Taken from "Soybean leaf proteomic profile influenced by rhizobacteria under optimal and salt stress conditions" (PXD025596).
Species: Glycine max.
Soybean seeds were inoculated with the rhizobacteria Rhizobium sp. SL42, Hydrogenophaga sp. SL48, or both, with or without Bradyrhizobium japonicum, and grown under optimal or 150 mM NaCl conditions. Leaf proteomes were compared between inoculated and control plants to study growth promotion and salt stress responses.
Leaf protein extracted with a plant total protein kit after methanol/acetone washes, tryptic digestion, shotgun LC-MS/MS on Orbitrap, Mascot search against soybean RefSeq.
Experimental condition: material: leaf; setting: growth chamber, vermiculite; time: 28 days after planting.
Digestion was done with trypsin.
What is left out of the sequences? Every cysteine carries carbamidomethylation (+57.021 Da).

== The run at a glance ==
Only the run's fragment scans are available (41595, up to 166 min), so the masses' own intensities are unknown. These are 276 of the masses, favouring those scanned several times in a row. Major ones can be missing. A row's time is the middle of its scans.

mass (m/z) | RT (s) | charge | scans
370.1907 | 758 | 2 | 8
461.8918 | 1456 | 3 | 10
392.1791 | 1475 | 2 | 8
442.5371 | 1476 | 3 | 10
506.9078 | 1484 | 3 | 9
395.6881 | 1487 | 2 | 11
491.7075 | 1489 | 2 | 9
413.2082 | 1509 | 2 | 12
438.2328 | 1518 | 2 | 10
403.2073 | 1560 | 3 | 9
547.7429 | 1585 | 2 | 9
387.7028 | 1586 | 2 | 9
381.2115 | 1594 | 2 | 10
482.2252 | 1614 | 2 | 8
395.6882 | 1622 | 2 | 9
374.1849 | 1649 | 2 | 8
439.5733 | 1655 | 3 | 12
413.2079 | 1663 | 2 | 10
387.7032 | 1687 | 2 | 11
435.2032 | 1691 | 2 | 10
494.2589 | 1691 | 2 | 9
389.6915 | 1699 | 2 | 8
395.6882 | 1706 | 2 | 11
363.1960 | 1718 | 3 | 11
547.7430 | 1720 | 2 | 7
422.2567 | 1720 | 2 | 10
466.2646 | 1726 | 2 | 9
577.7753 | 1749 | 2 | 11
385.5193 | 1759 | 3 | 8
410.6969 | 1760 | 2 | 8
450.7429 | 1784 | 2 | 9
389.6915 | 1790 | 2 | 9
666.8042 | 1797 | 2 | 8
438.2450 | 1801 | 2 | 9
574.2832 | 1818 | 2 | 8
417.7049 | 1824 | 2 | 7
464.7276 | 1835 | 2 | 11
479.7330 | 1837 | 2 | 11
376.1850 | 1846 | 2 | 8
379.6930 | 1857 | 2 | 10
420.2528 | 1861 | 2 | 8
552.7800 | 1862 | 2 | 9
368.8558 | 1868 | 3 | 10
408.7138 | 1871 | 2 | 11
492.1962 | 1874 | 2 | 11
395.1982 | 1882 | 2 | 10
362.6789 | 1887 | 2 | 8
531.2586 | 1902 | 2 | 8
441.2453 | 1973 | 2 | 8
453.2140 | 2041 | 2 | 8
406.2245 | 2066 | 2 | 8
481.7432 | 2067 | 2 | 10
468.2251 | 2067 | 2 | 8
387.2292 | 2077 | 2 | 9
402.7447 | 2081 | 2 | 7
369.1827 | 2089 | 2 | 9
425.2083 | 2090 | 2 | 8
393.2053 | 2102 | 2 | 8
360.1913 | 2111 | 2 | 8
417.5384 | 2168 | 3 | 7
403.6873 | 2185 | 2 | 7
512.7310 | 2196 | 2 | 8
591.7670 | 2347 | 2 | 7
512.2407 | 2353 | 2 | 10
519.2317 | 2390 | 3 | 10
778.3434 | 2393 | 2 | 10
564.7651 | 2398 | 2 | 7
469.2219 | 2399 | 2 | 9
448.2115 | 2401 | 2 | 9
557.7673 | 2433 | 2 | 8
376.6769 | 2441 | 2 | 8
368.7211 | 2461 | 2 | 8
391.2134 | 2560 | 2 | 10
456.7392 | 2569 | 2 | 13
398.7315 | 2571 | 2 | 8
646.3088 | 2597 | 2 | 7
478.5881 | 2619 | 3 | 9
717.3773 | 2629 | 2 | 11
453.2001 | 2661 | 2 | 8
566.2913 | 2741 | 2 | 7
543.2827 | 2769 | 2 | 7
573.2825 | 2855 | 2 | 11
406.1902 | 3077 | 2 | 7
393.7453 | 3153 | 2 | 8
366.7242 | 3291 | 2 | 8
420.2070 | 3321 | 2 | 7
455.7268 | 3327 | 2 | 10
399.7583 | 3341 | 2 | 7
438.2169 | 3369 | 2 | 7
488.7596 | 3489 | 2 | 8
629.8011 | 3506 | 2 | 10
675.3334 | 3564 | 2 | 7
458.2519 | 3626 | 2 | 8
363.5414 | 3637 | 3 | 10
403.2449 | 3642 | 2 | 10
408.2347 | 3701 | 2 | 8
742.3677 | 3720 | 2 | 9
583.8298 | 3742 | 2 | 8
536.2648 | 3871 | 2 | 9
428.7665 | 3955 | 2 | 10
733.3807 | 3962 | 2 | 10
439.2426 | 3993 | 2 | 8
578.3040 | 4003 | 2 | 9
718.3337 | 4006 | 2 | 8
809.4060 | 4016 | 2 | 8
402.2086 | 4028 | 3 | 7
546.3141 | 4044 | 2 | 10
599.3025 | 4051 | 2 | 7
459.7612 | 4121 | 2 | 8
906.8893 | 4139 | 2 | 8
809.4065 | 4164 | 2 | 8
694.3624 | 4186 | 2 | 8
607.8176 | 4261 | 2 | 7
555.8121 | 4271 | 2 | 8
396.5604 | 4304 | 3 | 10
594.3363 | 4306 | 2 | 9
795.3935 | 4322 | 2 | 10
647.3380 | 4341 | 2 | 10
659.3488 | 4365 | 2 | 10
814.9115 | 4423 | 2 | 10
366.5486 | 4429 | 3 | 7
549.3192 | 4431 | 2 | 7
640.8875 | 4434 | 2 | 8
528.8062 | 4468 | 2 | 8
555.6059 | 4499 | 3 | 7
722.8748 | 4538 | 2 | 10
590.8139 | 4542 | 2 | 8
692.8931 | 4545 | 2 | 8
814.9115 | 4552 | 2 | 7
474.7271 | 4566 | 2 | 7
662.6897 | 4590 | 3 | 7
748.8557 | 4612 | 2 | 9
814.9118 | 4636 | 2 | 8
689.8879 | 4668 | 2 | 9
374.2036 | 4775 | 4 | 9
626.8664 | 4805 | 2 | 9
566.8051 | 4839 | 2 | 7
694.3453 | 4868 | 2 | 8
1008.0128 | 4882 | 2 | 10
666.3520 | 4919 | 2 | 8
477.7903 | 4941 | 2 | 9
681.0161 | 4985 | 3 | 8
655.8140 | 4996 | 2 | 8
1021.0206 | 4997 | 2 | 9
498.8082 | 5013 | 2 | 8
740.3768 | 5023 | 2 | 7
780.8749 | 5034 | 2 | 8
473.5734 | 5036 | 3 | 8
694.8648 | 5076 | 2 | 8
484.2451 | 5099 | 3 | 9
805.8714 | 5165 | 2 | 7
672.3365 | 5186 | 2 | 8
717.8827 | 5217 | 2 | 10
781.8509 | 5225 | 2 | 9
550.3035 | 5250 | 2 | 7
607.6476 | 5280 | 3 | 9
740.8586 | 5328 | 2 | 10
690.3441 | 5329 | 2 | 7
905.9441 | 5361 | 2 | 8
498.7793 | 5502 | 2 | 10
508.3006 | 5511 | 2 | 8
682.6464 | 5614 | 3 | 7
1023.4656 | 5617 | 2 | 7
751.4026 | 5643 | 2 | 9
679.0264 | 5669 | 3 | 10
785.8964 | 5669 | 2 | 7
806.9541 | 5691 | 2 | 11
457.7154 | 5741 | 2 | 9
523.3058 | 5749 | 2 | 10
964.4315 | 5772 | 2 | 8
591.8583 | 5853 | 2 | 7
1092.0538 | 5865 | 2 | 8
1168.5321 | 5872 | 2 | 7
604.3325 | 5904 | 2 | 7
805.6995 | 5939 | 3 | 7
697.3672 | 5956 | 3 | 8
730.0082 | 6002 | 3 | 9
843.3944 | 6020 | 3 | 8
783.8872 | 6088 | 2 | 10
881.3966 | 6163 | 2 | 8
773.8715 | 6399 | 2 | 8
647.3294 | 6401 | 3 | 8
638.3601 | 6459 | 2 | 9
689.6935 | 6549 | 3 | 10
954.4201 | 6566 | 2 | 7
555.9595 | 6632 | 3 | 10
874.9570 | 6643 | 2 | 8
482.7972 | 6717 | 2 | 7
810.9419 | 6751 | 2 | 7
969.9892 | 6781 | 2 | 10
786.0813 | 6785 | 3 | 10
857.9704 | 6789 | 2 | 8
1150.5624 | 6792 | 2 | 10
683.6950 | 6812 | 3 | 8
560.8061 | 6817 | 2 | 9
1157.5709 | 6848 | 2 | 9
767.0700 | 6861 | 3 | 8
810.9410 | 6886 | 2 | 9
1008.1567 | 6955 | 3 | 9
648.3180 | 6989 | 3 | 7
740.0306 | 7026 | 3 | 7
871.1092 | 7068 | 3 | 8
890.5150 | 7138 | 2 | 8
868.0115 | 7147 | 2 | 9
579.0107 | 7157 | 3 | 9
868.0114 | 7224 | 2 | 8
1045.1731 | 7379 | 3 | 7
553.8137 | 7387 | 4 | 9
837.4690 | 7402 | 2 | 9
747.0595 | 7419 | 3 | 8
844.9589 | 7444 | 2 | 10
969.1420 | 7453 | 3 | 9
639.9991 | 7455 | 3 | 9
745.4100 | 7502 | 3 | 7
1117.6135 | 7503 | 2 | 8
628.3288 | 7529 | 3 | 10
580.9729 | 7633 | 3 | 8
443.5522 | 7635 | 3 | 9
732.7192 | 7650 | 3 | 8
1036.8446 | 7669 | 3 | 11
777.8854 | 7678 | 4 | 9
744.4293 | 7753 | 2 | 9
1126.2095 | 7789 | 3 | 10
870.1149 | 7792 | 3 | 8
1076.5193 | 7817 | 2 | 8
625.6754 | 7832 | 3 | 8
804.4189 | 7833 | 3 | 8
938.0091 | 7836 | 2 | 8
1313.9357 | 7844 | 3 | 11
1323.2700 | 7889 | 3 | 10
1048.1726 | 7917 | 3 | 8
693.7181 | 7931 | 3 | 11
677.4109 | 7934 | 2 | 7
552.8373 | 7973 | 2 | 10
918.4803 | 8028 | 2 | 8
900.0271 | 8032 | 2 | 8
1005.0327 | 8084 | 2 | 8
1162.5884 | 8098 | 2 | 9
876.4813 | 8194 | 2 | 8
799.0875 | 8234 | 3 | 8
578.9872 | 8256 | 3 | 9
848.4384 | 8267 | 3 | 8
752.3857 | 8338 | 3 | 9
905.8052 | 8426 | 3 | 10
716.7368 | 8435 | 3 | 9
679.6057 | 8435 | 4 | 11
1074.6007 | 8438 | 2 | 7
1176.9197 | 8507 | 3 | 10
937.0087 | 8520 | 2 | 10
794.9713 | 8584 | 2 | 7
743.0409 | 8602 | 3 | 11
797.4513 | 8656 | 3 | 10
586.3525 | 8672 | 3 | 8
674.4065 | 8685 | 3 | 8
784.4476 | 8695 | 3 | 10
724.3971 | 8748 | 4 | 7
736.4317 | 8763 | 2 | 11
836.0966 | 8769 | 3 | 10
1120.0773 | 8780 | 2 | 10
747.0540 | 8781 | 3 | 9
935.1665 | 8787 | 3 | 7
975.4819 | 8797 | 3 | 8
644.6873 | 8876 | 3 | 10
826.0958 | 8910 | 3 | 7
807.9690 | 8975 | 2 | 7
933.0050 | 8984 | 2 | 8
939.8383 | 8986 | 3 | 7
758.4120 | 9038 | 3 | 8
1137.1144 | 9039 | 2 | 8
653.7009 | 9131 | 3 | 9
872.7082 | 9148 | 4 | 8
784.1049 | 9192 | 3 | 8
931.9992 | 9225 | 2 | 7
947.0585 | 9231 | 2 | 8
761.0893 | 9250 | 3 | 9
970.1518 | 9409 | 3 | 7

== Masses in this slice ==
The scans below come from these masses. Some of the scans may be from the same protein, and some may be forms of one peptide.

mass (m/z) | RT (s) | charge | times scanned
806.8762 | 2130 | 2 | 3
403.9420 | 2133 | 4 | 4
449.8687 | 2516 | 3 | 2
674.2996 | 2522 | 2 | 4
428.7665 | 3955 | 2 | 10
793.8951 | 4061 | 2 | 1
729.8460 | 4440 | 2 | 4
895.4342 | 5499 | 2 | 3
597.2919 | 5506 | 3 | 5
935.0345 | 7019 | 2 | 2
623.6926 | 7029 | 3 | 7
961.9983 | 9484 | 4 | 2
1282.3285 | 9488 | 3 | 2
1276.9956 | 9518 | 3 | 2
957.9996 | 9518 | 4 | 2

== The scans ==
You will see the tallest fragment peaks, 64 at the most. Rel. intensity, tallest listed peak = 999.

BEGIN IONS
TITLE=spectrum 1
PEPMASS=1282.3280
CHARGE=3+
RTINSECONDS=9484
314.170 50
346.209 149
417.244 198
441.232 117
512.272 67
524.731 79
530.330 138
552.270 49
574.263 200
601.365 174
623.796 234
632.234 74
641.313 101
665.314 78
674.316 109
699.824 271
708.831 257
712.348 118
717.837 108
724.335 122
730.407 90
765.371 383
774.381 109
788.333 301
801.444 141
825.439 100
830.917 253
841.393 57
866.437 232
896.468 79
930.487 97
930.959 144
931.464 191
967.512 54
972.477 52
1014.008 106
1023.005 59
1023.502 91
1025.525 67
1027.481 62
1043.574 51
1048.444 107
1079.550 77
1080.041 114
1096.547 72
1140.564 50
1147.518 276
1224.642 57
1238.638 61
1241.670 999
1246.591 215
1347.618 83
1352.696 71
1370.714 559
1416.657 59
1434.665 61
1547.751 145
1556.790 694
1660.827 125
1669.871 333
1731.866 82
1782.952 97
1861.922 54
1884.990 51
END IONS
Ranking:
* RPASNM(ox)DPYVVTSLLAETTLLWEPTLEAEALAAQK, firm, 99%
Ion assignments: 314.170 (internal LAE), 346.209 (y3), 417.244 (y4), 441.232 (internal EPTL), 512.272 (internal PTLEA), 524.731 (b9^2), 530.330 (y5), 574.263 (b10^2), 601.365 (y6), 623.796 (b11^2), 632.234 (internal PASNM(ox)D), 641.313 (internal PTLEAE), 665.314 (b12-H2O^2), 674.316 (b12^2), 708.831 (b13-H2O^2), 717.837 (b13^2), 724.335 (b7-CH4SO), 730.407 (y7), 765.371 (b14-H2O^2), 774.381 (b14^2), 788.333 (b7), 801.444 (y8), 830.917 (b15^2), 866.437 (b16^2), 930.487 (y9), 930.959 (b17^2), 931.464 (b17^2 iso1), 972.477 (b18-H2O^2), 1023.005 (b19-H2O^2), 1023.502 (b19-NH3^2), 1043.574 (y10), 1048.444 (b9), 1079.550 (b20-H2O^2), 1080.041 (b20-NH3^2), 1147.518 (b10), 1224.642 (y12-NH3), 1241.670 (y12), 1246.591 (b11), 1347.618 (b12), 1352.696 (y13-H2O), 1370.714 (y13), 1416.657 (b13-H2O), 1434.665 (b13), 1547.751 (b14), 1556.790 (y14), 1660.827 (b15), 1669.871 (y15), 1731.866 (b16), 1782.952 (y16)

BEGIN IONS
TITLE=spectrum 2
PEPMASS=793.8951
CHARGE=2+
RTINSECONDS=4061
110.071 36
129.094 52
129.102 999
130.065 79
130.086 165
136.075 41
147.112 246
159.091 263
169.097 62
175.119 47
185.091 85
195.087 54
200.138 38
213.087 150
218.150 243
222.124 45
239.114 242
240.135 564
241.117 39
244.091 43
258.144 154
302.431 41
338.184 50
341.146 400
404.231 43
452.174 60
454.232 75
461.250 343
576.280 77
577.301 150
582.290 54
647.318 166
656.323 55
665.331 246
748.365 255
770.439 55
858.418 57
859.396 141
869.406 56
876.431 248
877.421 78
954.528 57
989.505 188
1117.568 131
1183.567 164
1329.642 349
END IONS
Ranking:
* KEPDQLQTADGWAK, firm, 99%
Ion assignments: 129.102 (y1-H2O), 130.086 (y1-NH3), 147.112 (y1), 159.091 (Imm-W), 185.091 (internal PD-CO), 200.138 (y2-H2O), 213.087 (internal PD), 218.150 (y2), 240.135 (b2-H2O), 241.117 (b2-NH3), 244.091 (internal DQ), 258.144 (b2), 341.146 (internal PDQ), 404.231 (y3), 454.232 (internal PDQL), 461.250 (y4), 576.280 (y5), 582.290 (internal PDQLQ), 647.318 (y6), 656.323 (y12-H2O^2), 665.331 (y12^2), 748.365 (y7), 858.418 (y8-H2O), 859.396 (y8-NH3), 876.431 (y8), 989.505 (y9), 1117.568 (y10), 1183.567 (b11), 1329.642 (y12)

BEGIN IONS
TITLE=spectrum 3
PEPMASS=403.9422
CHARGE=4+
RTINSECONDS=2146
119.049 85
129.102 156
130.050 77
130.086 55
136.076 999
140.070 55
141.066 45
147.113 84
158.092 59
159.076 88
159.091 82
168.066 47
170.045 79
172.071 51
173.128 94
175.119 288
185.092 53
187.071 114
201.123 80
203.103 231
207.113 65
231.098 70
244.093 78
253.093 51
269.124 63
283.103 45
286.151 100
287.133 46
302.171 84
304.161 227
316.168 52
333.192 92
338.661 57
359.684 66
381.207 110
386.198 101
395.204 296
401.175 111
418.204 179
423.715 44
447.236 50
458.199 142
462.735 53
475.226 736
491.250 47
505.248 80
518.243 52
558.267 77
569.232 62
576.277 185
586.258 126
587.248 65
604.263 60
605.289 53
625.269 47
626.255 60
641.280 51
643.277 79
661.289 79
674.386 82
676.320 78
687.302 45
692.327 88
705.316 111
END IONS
Ranking:
* HKDHISAYGEGNER, firm, 99%
Ion assignments: 136.076 (Imm-Y), 141.066 (internal SA-H2O), 158.092 (y1-NH3), 159.076 (internal SA), 172.071 (internal GN), 173.128 (internal IS-CO), 175.119 (y1), 187.071 (internal GE), 201.123 (internal IS), 244.093 (internal NE), 253.093 (internal DH), 286.151 (y2-H2O), 287.133 (y2-NH3), 304.161 (y2), 316.168 (b5^2), 359.684 (b6^2), 386.198 (b7-H2O^2), 395.204 (b7^2), 401.175 (y3-NH3), 418.204 (y3), 458.199 (y4-NH3), 475.226 (y4), 505.248 (b9^2), 518.243 (b4), 586.258 (y5-H2O), 604.263 (y5), 643.277 (y6-H2O), 661.289 (y6)

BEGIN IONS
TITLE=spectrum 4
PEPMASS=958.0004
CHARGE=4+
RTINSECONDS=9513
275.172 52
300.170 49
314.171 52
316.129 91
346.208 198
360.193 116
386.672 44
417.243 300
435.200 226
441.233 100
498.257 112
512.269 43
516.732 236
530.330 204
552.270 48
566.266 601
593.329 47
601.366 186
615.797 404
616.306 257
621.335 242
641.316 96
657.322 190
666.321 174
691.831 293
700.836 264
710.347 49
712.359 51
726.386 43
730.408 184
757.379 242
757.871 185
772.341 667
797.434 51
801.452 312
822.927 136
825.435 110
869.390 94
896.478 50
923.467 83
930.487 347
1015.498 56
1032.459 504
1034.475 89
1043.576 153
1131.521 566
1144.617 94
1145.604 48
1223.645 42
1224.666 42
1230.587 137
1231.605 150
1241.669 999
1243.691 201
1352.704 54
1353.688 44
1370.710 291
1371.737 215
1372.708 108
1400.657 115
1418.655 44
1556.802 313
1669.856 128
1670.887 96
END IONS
Compared with scan 1, this peptide measures about 15.99 Da lighter. Recurring here: that scan's y7, y8, y9, y10, y12, y13, y14 and y15. Shifted by that mass, divided by the ion's charge: that scan's b7 to 772.341, b9 to 1032.459, b9^2 to 516.732, b10 to 1131.521, b10^2 to 566.266.
Ranking:
* RPASNMDPYVVTSLLAETTLLWEPTLEAEALAAQK, firm, 99%
Ion assignments: 275.172 (y2), 300.170 (internal LW), 314.171 (internal LAE), 316.129 (internal WE), 346.208 (y3), 360.193 (internal PYV), 386.672 (b7^2), 417.243 (y4), 435.200 (b8^2), 441.233 (internal EPTL), 512.269 (internal PTLEA), 516.732 (b9^2), 530.330 (y5), 566.266 (b10^2), 601.366 (y6), 615.797 (b11^2), 621.335 (y12^2), 641.316 (internal PTLEAE), 657.322 (b6), 666.321 (b12^2), 700.836 (b13-H2O^2), 730.408 (y7), 757.379 (b14-H2O^2), 757.871 (b14-NH3^2), 772.341 (b7), 801.452 (y8), 822.927 (b15^2), 869.390 (b8), 930.487 (y9), 1015.498 (b19-NH3^2), 1032.459 (b9), 1043.576 (y10), 1131.521 (b10), 1144.617 (y11), 1223.645 (y12-H2O), 1224.666 (y12-NH3), 1230.587 (b11), 1241.669 (y12), 1352.704 (y13-H2O), 1353.688 (y13-NH3), 1370.710 (y13), 1400.657 (b13-H2O), 1418.655 (b13), 1556.802 (y14), 1669.856 (y15)

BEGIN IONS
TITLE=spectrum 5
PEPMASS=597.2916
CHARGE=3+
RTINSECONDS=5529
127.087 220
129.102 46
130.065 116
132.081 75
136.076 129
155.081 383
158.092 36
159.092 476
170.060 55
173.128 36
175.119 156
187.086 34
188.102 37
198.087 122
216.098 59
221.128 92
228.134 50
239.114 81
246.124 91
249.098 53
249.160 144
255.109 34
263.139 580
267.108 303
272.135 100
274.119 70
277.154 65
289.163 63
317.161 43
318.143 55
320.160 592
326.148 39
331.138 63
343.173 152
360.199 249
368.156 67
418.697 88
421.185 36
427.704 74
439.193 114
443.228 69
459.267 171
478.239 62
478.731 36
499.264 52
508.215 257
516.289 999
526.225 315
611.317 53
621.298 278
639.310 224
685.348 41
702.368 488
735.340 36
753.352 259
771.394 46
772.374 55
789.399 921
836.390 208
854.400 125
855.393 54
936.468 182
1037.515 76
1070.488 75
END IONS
Ranking:
* HETASINTFSWGVANR, firm, 99%
Ion assignments: 158.092 (y1-NH3), 159.092 (Imm-W), 175.119 (y1), 188.102 (internal NT-CO), 198.087 (internal NT-H2O), 216.098 (internal NT), 228.134 (internal IN), 239.114 (a2), 246.124 (internal SW-CO), 249.098 (b2-H2O), 267.108 (b2), 272.135 (y2-NH3), 274.119 (internal SW), 289.163 (y2), 320.160 (b6^2), 331.138 (internal SWG), 343.173 (y3-NH3), 360.199 (y3), 368.156 (b3), 418.697 (b8-H2O^2), 421.185 (b4-H2O), 427.704 (b8^2), 439.193 (b4), 459.267 (y4), 499.264 (y5-NH3), 508.215 (b5-H2O), 516.289 (y5), 526.225 (b5), 611.317 (a6), 621.298 (b6-H2O), 639.310 (b6), 685.348 (y6-NH3), 702.368 (y6), 735.340 (b7-H2O), 753.352 (b7), 771.394 (y7-H2O), 772.374 (y7-NH3), 789.399 (y7), 836.390 (b8-H2O), 854.400 (b8), 936.468 (y8), 1037.515 (y9), 1070.488 (b10-H2O)

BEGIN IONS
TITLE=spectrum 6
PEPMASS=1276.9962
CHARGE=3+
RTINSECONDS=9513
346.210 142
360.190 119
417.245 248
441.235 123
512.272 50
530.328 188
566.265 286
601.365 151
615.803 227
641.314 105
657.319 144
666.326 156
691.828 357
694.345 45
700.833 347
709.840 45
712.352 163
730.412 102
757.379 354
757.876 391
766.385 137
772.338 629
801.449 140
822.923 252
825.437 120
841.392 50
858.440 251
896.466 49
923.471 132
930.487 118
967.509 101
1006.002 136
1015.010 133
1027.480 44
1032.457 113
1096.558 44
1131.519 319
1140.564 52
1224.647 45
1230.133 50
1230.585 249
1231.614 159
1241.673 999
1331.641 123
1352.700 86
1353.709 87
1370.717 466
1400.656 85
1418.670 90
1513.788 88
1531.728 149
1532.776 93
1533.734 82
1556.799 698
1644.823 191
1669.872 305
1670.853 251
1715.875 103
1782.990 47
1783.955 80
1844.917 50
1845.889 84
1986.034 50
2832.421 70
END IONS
Same neutral mass as scan 4, at another charge and at about the same time. The peaks in common include that scan's y6, y7, y8, y9, y12, y13, y14 and y15.
Ranking:
* RPASNMDPYVVTSLLAETTLLWEPTLEAEALAAQK, firm, 99%
Ion assignments: 346.210 (y3), 360.190 (internal PYV), 417.245 (y4), 441.235 (internal EPTL), 512.272 (internal PTLEA), 530.328 (y5), 566.265 (b10^2), 601.365 (y6), 615.803 (b11^2), 641.314 (internal PTLEAE), 657.319 (b6), 666.326 (b12^2), 700.833 (b13-H2O^2), 709.840 (b13^2), 730.412 (y7), 757.379 (b14-H2O^2), 757.876 (b14-NH3^2), 766.385 (b14^2), 772.338 (b7), 801.449 (y8), 822.923 (b15^2), 858.440 (b16^2), 930.487 (y9), 1015.010 (b19-H2O^2), 1032.457 (b9), 1131.519 (b10), 1224.647 (y12-NH3), 1230.133 (b22^2), 1230.585 (b11), 1241.673 (y12), 1331.641 (b12), 1352.700 (y13-H2O), 1353.709 (y13-H2O iso1), 1370.717 (y13), 1400.656 (b13-H2O), 1418.670 (b13), 1556.799 (y14), 1644.823 (b15), 1669.872 (y15), 1715.875 (b16), 1844.917 (b17)

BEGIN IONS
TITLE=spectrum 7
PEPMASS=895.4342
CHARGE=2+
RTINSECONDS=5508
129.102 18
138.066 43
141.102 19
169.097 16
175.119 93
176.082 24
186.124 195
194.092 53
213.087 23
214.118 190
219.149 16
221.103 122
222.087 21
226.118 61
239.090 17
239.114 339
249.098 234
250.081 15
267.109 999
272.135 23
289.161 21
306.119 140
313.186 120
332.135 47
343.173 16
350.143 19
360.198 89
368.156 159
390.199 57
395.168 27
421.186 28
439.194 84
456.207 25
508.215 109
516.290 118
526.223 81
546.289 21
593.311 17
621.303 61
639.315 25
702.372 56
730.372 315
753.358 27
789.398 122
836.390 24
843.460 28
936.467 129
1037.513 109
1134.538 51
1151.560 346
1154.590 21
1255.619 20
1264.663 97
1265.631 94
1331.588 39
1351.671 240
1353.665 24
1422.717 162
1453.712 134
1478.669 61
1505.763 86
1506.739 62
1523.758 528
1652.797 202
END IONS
The same neutral mass as scan 5, at another charge and at about the same time. Shared peaks include that scan's y1, y2, y3, y5, y6, y7, y8 and y9.
Ranking:
* HETASINTFSWGVANR, firm, 99%
Ion assignments: 175.119 (y1), 239.114 (a2), 249.098 (b2-H2O), 267.109 (b2), 272.135 (y2-NH3), 289.161 (y2), 343.173 (y3-NH3), 350.143 (b3-H2O), 360.198 (y3), 368.156 (b3), 421.186 (b4-H2O), 439.194 (b4), 508.215 (b5-H2O), 516.290 (y5), 526.223 (b5), 621.303 (b6-H2O), 639.315 (b6), 702.372 (y6), 753.358 (b7), 789.398 (y7), 836.390 (b8-H2O), 936.467 (y8), 1037.513 (y9), 1134.538 (y10-NH3), 1151.560 (y10), 1331.588 (b12), 1351.671 (y12), 1422.717 (y13), 1505.763 (y14-H2O), 1506.739 (y14-NH3), 1523.758 (y14), 1652.797 (y15)

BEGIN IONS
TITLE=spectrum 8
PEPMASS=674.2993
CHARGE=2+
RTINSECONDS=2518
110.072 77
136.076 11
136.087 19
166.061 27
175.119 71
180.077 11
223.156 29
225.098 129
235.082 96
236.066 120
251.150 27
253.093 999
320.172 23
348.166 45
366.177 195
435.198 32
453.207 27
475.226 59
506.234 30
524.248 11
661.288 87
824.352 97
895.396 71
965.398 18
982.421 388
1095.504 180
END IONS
Compared with scan 3, this peptide measures about 265.16 Da lighter. Shared peaks include scan 3's y1, y4 and y6. Moved by the same mass: that scan's b4 to 253.093 (b2 here).
Ranking:
* DHISAYGEGNER, firm, 99%
Ion assignments: 110.072 (Imm-H), 136.076 (Imm-Y), 175.119 (y1), 223.156 (internal HI-CO), 225.098 (a2), 235.082 (b2-H2O), 251.150 (internal HI), 253.093 (b2), 348.166 (b3-H2O), 366.177 (b3), 435.198 (b4-H2O), 453.207 (b4), 475.226 (y4), 506.234 (b5-H2O), 524.248 (b5), 661.288 (y6), 824.352 (y7), 895.396 (y8), 965.398 (y9-NH3), 982.421 (y9), 1095.504 (y10)

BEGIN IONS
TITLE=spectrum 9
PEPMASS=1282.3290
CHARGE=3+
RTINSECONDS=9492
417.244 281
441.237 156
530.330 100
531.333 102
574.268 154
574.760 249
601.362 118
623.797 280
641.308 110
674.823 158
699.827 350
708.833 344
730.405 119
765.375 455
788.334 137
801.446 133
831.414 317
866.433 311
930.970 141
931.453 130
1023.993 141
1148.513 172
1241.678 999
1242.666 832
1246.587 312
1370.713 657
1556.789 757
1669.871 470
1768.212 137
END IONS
Same precursor as scan 1 and at about the same time. Shared peaks include scan 1's y5, y6, y7, y8, y12, y13, y14 and y15.
Ranking:
* RPASNM(ox)DPYVVTSLLAETTLLWEPTLEAEALAAQK, good, 90%
Ion assignments: 417.244 (y4), 441.237 (internal EPTL), 530.330 (y5), 574.268 (b10^2), 601.362 (y6), 623.797 (b11^2), 641.308 (internal PTLEAE), 708.833 (b13-H2O^2), 730.405 (y7), 765.375 (b14-H2O^2), 788.334 (b7), 801.446 (y8), 866.433 (b16^2), 930.970 (b17^2), 1241.678 (y12), 1246.587 (b11), 1370.713 (y13), 1556.789 (y14), 1669.871 (y15)

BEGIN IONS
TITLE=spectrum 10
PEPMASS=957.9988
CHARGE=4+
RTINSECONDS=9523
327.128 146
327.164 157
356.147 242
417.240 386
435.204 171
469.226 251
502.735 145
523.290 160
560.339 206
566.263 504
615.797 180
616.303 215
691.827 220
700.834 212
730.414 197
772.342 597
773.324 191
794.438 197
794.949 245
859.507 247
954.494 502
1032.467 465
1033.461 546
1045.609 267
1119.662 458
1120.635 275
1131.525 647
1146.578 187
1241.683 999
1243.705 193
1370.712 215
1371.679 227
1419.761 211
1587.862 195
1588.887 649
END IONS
The same neutral mass as scan 6, at another charge and at about the same time. The peaks in common include scan 6's b9, b10, b10^2, b11^2, y4, y7, y12 and y13.
Ranking:
* RPASNMDPYVVTSLLAETTLLWEPTLEAEALAAQK, good, 90%
Ion assignments: 417.240 (y4), 435.204 (b8^2), 566.263 (b10^2), 615.797 (b11^2), 616.303 (b11^2 iso1), 700.834 (b13-H2O^2), 730.414 (y7), 772.342 (b7), 1032.467 (b9), 1033.461 (b9 iso1), 1131.525 (b10), 1241.683 (y12), 1370.712 (y13)

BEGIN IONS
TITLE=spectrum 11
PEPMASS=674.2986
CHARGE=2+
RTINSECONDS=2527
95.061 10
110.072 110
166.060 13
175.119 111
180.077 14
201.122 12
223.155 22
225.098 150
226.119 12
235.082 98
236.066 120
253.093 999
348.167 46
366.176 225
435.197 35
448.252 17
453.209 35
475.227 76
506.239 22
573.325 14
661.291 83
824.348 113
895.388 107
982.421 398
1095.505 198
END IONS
The same precursor as scan 8 and at about the same time. Shared peaks include scan 8's b4, y1, y4, y6, y7, y8, y9 and y10.
Ranking:
* DHISAYGEGNER, firm, 99%
Ion assignments: 110.072 (Imm-H), 175.119 (y1), 201.122 (internal IS), 225.098 (a2), 235.082 (b2-H2O), 253.093 (b2), 348.167 (b3-H2O), 366.176 (b3), 435.197 (b4-H2O), 453.209 (b4), 475.227 (y4), 506.239 (b5-H2O), 661.291 (y6), 824.348 (y7), 895.388 (y8), 982.421 (y9), 1095.505 (y10)

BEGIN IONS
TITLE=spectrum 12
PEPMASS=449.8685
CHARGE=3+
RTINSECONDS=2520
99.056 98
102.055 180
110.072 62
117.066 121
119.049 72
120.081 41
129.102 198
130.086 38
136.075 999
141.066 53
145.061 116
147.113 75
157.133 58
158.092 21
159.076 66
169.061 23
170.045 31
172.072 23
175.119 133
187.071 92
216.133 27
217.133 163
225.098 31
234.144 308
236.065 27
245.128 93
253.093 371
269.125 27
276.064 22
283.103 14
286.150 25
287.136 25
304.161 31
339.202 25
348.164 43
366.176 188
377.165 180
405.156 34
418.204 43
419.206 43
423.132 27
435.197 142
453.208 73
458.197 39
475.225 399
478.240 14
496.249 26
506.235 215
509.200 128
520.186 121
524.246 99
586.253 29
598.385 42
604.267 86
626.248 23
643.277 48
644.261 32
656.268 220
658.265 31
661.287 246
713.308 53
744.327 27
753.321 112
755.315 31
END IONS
Same neutral mass as scan 8, in a different charge state and at about the same time. Shared peaks include scan 8's b2, b3, b4, b5, y1, y4 and y6.
Ranking:
* DHISAYGEGNER, firm, 99%
Ion assignments: 102.055 (Imm-E), 110.072 (Imm-H), 136.075 (Imm-Y), 141.066 (internal SA-H2O), 158.092 (y1-NH3), 159.076 (internal SA), 169.061 (internal GE-H2O), 172.072 (internal GN), 175.119 (y1), 187.071 (internal GE), 225.098 (a2), 253.093 (b2), 286.150 (y2-H2O), 287.136 (y2-NH3), 304.161 (y2), 348.164 (b3-H2O), 366.176 (b3), 418.204 (y3), 435.197 (b4-H2O), 453.208 (b4), 458.197 (y4-NH3), 475.225 (y4), 496.249 (a5), 506.235 (b5-H2O), 524.246 (b5), 586.253 (y5-H2O), 604.267 (y5), 643.277 (y6-H2O), 644.261 (y6-NH3), 661.287 (y6), 744.327 (b7)

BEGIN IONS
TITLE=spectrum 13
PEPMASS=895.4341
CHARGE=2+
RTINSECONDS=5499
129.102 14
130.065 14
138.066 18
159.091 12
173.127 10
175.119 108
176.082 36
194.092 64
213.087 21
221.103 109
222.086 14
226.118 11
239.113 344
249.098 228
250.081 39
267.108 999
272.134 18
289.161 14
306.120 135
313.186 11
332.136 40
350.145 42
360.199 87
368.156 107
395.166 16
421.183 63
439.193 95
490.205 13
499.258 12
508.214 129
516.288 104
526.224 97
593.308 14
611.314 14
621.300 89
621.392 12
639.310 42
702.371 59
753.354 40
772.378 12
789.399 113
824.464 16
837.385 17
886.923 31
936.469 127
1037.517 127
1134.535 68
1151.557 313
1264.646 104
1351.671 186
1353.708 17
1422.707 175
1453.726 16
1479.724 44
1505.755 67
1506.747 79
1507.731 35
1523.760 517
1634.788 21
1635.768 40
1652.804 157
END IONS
The same precursor as scan 7 and at about the same time. Recurring here: scan 7's y7, y8, y9, y10, y12, y13, y14 and y15.
Ranking:
* HETASINTFSWGVANR, firm, 99%
Ion assignments: 159.091 (Imm-W), 175.119 (y1), 239.113 (a2), 249.098 (b2-H2O), 267.108 (b2), 272.134 (y2-NH3), 289.161 (y2), 350.145 (b3-H2O), 360.199 (y3), 368.156 (b3), 421.183 (b4-H2O), 439.193 (b4), 499.258 (y5-NH3), 508.214 (b5-H2O), 516.288 (y5), 526.224 (b5), 611.314 (a6), 621.300 (b6-H2O), 639.310 (b6), 702.371 (y6), 753.354 (b7), 772.378 (y7-NH3), 789.399 (y7), 886.923 (p-NH3^2), 936.469 (y8), 1037.517 (y9), 1134.535 (y10-NH3), 1151.557 (y10), 1264.646 (y11), 1351.671 (y12), 1422.707 (y13), 1505.755 (y14-H2O), 1506.747 (y14-H2O iso1), 1523.760 (y14), 1634.788 (y15-H2O), 1635.768 (y15-NH3), 1652.804 (y15)

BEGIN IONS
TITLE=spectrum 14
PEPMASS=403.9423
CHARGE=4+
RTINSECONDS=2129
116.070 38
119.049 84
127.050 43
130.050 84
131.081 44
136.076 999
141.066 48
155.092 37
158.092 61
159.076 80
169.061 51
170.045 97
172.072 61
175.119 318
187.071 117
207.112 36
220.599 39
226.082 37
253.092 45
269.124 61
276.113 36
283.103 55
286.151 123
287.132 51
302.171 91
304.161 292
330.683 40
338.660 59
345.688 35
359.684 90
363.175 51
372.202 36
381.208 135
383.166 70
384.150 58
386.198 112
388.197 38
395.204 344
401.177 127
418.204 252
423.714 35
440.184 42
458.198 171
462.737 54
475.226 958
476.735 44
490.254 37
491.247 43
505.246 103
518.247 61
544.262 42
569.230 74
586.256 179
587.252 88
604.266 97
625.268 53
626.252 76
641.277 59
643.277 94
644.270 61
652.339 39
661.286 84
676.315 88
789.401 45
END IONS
Same precursor as scan 3 and at about the same time. Recurring here: that scan's b7^2, b9^2, y1, y2, y3, y4, y5 and y6.
Ranking:
* HKDHISAYGEGNER, firm, 99%
Ion assignments: 131.081 (internal SA-CO), 136.076 (Imm-Y), 141.066 (internal SA-H2O), 158.092 (y1-NH3), 159.076 (internal SA), 169.061 (internal GE-H2O), 172.072 (internal GN), 175.119 (y1), 187.071 (internal GE), 253.092 (internal DH), 286.151 (y2-H2O), 287.132 (y2-NH3), 304.161 (y2), 359.684 (b6^2), 363.175 (b3-H2O), 386.198 (b7-H2O^2), 395.204 (b7^2), 401.177 (y3-NH3), 418.204 (y3), 458.198 (y4-NH3), 475.226 (y4), 476.735 (b8^2), 490.254 (a4), 505.246 (b9^2), 518.247 (b4), 586.256 (y5-H2O), 604.266 (y5), 643.277 (y6-H2O), 661.286 (y6), 789.401 (b7)

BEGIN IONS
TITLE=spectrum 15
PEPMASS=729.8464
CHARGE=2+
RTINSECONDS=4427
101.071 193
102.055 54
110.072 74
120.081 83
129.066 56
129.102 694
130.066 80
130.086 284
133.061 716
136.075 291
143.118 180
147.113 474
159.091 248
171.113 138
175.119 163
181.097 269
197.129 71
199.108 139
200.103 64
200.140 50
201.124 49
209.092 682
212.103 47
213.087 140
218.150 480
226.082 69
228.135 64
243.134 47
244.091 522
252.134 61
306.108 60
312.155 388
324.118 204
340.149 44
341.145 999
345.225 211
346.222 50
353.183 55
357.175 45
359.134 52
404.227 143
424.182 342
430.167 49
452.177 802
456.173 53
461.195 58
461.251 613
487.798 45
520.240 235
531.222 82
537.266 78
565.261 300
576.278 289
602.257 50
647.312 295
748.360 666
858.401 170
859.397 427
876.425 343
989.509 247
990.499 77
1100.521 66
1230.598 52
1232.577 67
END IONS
Against scan 2, the neutral mass is about 128.10 Da lighter. Shared peaks include scan 2's y2, y3, y4, y5, y6, y7, y8 and y9.
Ranking:
* EPDQLQTADGWAK, firm, 99%
Ion assignments: 101.071 (Imm-Q), 102.055 (a1), 129.102 (y1-H2O), 130.086 (y1-NH3), 147.113 (y1), 159.091 (Imm-W), 199.108 (a2), 200.140 (y2-H2O), 201.124 (y2-NH3), 209.092 (b2-H2O), 213.087 (internal PD), 218.150 (y2), 244.091 (internal DQ), 324.118 (b3-H2O), 341.145 (internal PDQ), 357.175 (internal DQL), 359.134 (internal DGW), 404.227 (y3), 452.177 (b4-H2O), 461.251 (y4), 565.261 (b5-H2O), 576.278 (y5), 647.312 (y6), 748.360 (y7), 858.401 (y8-H2O), 859.397 (y8-NH3), 876.425 (y8), 989.509 (y9), 1100.521 (y10-NH3), 1232.577 (y11)

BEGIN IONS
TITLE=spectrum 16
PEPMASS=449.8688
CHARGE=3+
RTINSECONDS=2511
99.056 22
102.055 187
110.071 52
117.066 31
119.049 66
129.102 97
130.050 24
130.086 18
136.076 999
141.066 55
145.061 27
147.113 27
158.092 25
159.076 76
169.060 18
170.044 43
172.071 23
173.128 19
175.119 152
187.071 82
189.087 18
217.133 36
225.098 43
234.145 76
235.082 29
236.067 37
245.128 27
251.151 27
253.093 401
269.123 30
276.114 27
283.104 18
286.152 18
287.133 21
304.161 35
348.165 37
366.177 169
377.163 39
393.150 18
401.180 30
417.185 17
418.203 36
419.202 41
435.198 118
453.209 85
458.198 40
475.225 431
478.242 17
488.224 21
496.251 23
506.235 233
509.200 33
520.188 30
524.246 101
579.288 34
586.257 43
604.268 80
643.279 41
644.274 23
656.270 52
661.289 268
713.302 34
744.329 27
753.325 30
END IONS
The same neutral mass as scan 8, at another charge and at about the same time. Shared peaks include that scan's b2, b3, b4, b5, y1, y4 and y6.
Ranking:
* DHISAYGEGNER, firm, 99%
Ion assignments: 102.055 (Imm-E), 110.071 (Imm-H), 136.076 (Imm-Y), 141.066 (internal SA-H2O), 158.092 (y1-NH3), 159.076 (internal SA), 169.060 (internal GE-H2O), 172.071 (internal GN), 175.119 (y1), 187.071 (internal GE), 225.098 (a2), 235.082 (b2-H2O), 251.151 (internal HI), 253.093 (b2), 286.152 (y2-H2O), 287.133 (y2-NH3), 304.161 (y2), 348.165 (b3-H2O), 366.177 (b3), 401.180 (y3-NH3), 418.203 (y3), 435.198 (b4-H2O), 453.209 (b4), 458.198 (y4-NH3), 475.225 (y4), 496.251 (a5), 506.235 (b5-H2O), 524.246 (b5), 586.257 (y5-H2O), 604.268 (y5), 643.279 (y6-H2O), 661.289 (y6), 744.329 (b7)

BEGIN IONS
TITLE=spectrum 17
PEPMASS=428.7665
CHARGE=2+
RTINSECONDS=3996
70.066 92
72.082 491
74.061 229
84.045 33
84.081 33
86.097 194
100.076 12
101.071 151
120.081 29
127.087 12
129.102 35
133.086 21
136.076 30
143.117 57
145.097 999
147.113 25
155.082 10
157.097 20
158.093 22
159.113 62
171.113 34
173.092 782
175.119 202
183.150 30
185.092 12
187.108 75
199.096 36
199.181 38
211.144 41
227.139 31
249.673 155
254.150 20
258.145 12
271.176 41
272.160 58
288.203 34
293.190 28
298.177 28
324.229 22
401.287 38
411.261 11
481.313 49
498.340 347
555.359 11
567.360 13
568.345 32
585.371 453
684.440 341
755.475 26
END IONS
Ranking:
* TAVSPLLR, firm, 99%
Ion assignments: 70.066 (Imm-P), 72.082 (Imm-V), 74.061 (a1), 86.097 (Imm-L/I), 143.117 (internal AV-CO), 145.097 (a2), 155.082 (b2-H2O), 157.097 (internal SP-CO), 158.093 (y1-NH3), 159.113 (internal VS-CO), 171.113 (internal AV), 173.092 (b2), 175.119 (y1), 183.150 (internal PL-CO), 185.092 (internal SP), 187.108 (internal VS), 211.144 (internal PL), 249.673 (y4^2), 254.150 (b3-H2O), 258.145 (internal AVS), 271.176 (y2-NH3), 272.160 (b3), 288.203 (y2), 293.190 (y5^2), 298.177 (internal SPL), 324.229 (internal PLL), 401.287 (y3), 411.261 (internal SPLL), 481.313 (y4-NH3), 498.340 (y4), 567.360 (y5-H2O), 568.345 (y5-NH3), 585.371 (y5), 684.440 (y6), 755.475 (y7)

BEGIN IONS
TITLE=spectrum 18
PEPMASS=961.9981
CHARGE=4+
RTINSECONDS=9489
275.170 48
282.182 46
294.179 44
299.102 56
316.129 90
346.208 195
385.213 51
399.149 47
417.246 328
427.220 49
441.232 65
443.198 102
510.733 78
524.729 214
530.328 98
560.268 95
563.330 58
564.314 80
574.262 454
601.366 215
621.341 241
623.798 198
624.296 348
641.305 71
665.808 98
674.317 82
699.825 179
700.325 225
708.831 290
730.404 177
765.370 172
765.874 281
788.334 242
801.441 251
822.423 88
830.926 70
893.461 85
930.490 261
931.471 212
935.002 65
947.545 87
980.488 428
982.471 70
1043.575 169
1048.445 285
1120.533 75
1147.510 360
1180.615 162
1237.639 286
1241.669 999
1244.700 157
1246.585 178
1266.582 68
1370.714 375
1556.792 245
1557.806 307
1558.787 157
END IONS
The same neutral mass as scan 1, in a different charge state and at about the same time. Recurring here: scan 1's y6, y7, y8, y9, y10, y12, y13 and y14.
Ranking:
* RPASNM(ox)DPYVVTSLLAETTLLWEPTLEAEALAAQK, firm, 99%
Ion assignments: 275.170 (y2), 316.129 (internal WE), 346.208 (y3), 417.246 (y4), 441.232 (internal EPTL), 443.198 (b8^2), 524.729 (b9^2), 530.328 (y5), 574.262 (b10^2), 601.366 (y6), 621.341 (y12^2), 623.798 (b11^2), 665.808 (b12-NH3^2), 674.317 (b12^2), 708.831 (b13-H2O^2), 730.404 (y7), 765.370 (b14-H2O^2), 765.874 (b14-NH3^2), 788.334 (b7), 801.441 (y8), 830.926 (b15^2), 930.490 (y9), 1043.575 (y10), 1048.445 (b9), 1147.510 (b10), 1241.669 (y12), 1246.585 (b11), 1370.714 (y13), 1556.792 (y14), 1557.806 (y14 iso1)

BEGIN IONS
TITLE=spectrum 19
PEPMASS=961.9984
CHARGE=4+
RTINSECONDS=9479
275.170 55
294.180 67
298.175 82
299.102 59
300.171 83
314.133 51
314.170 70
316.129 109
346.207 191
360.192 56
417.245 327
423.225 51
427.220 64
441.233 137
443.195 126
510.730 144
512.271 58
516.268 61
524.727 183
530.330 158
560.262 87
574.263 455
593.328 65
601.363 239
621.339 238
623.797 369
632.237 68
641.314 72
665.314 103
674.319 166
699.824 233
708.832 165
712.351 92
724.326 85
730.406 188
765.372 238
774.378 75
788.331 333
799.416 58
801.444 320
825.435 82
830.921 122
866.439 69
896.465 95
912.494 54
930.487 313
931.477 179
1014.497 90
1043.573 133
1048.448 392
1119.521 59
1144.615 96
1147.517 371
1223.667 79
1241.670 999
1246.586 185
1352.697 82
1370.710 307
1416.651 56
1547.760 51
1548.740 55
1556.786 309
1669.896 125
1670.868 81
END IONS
Same neutral mass as scan 9, at another charge and at about the same time. The peaks in common include scan 9's y4, y5, y6, y7, y8, y12, y13 and y14.
Ranking:
* RPASNM(ox)DPYVVTSLLAETTLLWEPTLEAEALAAQK, firm, 99%
Ion assignments: 275.170 (y2), 300.171 (internal LW), 314.170 (internal LAE), 316.129 (internal WE), 346.207 (y3), 360.192 (internal PYV), 417.245 (y4), 441.233 (internal EPTL), 443.195 (b8^2), 512.271 (internal PTLEA), 524.727 (b9^2), 530.330 (y5), 574.263 (b10^2), 601.363 (y6), 621.339 (y12^2), 623.797 (b11^2), 632.237 (internal PASNM(ox)D), 641.314 (internal PTLEAE), 665.314 (b12-H2O^2), 674.319 (b12^2), 708.832 (b13-H2O^2), 730.406 (y7), 765.372 (b14-H2O^2), 774.378 (b14^2), 788.331 (b7), 801.444 (y8), 830.921 (b15^2), 866.439 (b16^2), 930.487 (y9), 1043.573 (y10), 1048.448 (b9), 1119.521 (a10), 1144.615 (y11), 1147.517 (b10), 1223.667 (y12-H2O), 1241.670 (y12), 1246.586 (b11), 1352.697 (y13-H2O), 1370.710 (y13), 1416.651 (b13-H2O), 1547.760 (b14), 1556.786 (y14)

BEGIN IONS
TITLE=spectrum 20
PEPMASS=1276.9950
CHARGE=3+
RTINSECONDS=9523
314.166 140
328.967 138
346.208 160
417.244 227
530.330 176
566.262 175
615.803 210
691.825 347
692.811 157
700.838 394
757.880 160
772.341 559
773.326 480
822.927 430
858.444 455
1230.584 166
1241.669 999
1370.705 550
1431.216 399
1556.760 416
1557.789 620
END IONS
Same neutral mass as scan 10, at another charge and at about the same time. Shared peaks include scan 10's b7, b10^2, b11^2, y4, y12 and y13.
Ranking:
* RPASNMDPYVVTSLLAETTLLWEPTLEAEALAAQK, good, 90%
Ion assignments: 346.208 (y3), 417.244 (y4), 530.330 (y5), 566.262 (b10^2), 615.803 (b11^2), 700.838 (b13-H2O^2), 757.880 (b14-NH3^2), 772.341 (b7), 822.927 (b15^2), 858.444 (b16^2), 1230.584 (b11), 1241.669 (y12), 1370.705 (y13)

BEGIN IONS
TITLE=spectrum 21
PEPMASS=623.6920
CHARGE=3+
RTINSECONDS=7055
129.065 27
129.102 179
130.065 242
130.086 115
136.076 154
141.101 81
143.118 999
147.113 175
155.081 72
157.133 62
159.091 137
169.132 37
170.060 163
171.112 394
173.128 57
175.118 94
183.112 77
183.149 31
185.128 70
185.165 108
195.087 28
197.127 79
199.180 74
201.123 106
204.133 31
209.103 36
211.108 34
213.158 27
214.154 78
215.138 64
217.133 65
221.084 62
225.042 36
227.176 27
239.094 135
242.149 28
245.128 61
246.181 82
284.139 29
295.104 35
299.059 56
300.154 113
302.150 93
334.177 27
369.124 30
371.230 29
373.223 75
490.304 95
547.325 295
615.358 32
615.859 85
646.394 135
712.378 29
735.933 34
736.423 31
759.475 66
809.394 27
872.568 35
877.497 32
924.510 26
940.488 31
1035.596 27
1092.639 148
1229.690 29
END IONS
Ranking:
* GIEVGLAHGYLLVGPFVK, firm, 99%
Ion assignments: 129.102 (y1-H2O), 130.086 (y1-NH3), 136.076 (Imm-Y), 143.118 (a2), 147.113 (y1), 155.081 (internal GP), 157.133 (internal LA-CO), 171.112 (b2), 185.128 (internal LA), 185.165 (internal LV-CO), 195.087 (internal HG), 197.127 (y3^2), 199.180 (internal LL-CO), 209.103 (internal AH), 213.158 (internal LV), 217.133 (internal PF-CO), 227.176 (internal LL), 242.149 (internal GLA), 245.128 (internal PF), 246.181 (y2), 300.154 (b3), 302.150 (internal GPF), 334.177 (internal GYL), 490.304 (y4), 547.325 (y5), 615.358 (y11^2), 646.394 (y6), 735.933 (y14^2), 759.475 (y7), 872.568 (y8), 1092.639 (y10), 1229.690 (y11)

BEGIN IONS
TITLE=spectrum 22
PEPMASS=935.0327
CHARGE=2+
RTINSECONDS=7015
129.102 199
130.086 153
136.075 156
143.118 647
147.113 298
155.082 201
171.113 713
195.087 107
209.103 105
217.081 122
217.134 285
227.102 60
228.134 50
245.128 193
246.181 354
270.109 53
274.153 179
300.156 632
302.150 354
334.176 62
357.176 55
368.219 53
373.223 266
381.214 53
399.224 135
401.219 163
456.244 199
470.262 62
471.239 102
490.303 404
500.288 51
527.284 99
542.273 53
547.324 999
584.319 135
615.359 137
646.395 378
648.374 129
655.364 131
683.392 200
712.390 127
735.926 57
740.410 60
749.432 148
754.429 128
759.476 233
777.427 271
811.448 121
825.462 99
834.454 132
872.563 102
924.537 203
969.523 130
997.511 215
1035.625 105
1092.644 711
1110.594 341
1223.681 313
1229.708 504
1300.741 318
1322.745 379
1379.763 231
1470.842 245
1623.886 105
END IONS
Same neutral mass as scan 21, at another charge. The peaks in common include scan 21's y5, y6, y7, y8, y10, y11, y11^2 and y14^2.
Ranking:
* GIEVGLAHGYLLVGPFVK, firm, 99%
Ion assignments: 129.102 (y1-H2O), 130.086 (y1-NH3), 136.075 (Imm-Y), 143.118 (a2), 147.113 (y1), 155.082 (internal GP), 171.113 (b2), 195.087 (internal HG), 209.103 (internal AH), 217.134 (internal PF-CO), 245.128 (internal PF), 246.181 (y2), 300.156 (b3), 302.150 (internal GPF), 334.176 (internal GYL), 381.214 (b4-H2O), 399.224 (b4), 401.219 (internal VGPF), 456.244 (b5), 490.303 (y4), 547.324 (y5), 615.359 (y11^2), 646.395 (y6), 735.926 (y14^2), 749.432 (a8), 759.476 (y7), 777.427 (b8), 834.454 (b9), 872.563 (y8), 997.511 (b10), 1035.625 (y9), 1092.644 (y10), 1110.594 (b11), 1223.681 (b12), 1229.708 (y11), 1300.741 (y12), 1322.745 (b13), 1379.763 (b14), 1470.842 (y14), 1623.886 (b16)

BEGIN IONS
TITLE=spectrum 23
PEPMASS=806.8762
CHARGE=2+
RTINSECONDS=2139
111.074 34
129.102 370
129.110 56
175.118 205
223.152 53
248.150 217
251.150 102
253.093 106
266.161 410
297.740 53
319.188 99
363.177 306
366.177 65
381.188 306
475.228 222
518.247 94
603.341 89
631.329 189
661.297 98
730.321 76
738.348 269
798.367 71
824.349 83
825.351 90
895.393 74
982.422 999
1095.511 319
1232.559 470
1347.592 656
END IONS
The same neutral mass as scan 3, in a different charge state and at about the same time. Recurring here: scan 3's b4, y1, y4 and y6.
Ranking:
* HKDHISAYGEGNER, firm, 99%
Ion assignments: 175.118 (y1), 248.150 (b2-H2O), 251.150 (internal HI), 253.093 (internal DH), 266.161 (b2), 363.177 (b3-H2O), 366.177 (internal DHI), 381.188 (b3), 475.228 (y4), 518.247 (b4), 631.329 (b5), 661.297 (y6), 738.348 (y13^2), 798.367 (p-NH3^2), 824.349 (y7), 895.393 (y8), 982.422 (y9), 1095.511 (y10), 1232.559 (y11), 1347.592 (y12)

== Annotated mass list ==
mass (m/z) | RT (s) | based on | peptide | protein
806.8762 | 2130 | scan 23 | HKDHISAYGEGNER | Glutamine synthetase (I1MFC4)
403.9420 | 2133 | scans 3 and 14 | HKDHISAYGEGNER | Glutamine synthetase (I1MFC4)
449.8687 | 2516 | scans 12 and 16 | DHISAYGEGNER | Glutamine synthetase (I1MFC4)
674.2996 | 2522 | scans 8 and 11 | DHISAYGEGNER | Glutamine synthetase (I1MFC4)
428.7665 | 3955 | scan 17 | TAVSPLLR | Photosystem I reaction center subunit XI, chloroplastic (C6T3Q7)
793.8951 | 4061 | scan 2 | KEPDQLQTADGWAK | Photosystem I reaction center subunit XI, chloroplastic (C6T3Q7)
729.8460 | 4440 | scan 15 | EPDQLQTADGWAK | Photosystem I reaction center subunit XI, chloroplastic (C6T3Q7)
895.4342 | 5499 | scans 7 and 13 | HETASINTFSWGVANR | Glutamine synthetase (I1MFC4)
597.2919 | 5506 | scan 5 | HETASINTFSWGVANR | Glutamine synthetase (I1MFC4)
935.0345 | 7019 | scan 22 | GIEVGLAHGYLLVGPFVK | Photosystem I reaction center subunit XI, chloroplastic (C6T3Q7)
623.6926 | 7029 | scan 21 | GIEVGLAHGYLLVGPFVK | Photosystem I reaction center subunit XI, chloroplastic (C6T3Q7)
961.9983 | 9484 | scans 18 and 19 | RPASNM(ox)DPYVVTSLLAETTLLWEPTLEAEALAAQK | Glutamine synthetase (I1MFC4)
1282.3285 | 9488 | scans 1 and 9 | RPASNM(ox)DPYVVTSLLAETTLLWEPTLEAEALAAQK | Glutamine synthetase (I1MFC4)
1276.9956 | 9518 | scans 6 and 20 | RPASNMDPYVVTSLLAETTLLWEPTLEAEALAAQK | Glutamine synthetase (I1MFC4)
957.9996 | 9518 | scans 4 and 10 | RPASNMDPYVVTSLLAETTLLWEPTLEAEALAAQK | Glutamine synthetase (I1MFC4)

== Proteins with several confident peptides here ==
- Scans 1, 3, 4, 5, 6, 7, 8, 9, 10, 11, 12, 13, 14, 16, 18, 19, 20 and 23: 4 peptides of Glutamine synthetase (LOC100780873, I1MFC4). These scans cover residues 337-350, 356-371 and 393-427 of its 432 residues.
- Scans 2, 15, 17, 21 and 22: 4 peptides of Photosystem I reaction center subunit XI, chloroplastic (LOC100527240, C6T3Q7). These scans cover residues 91-116 and 171-184 of its 214 residues.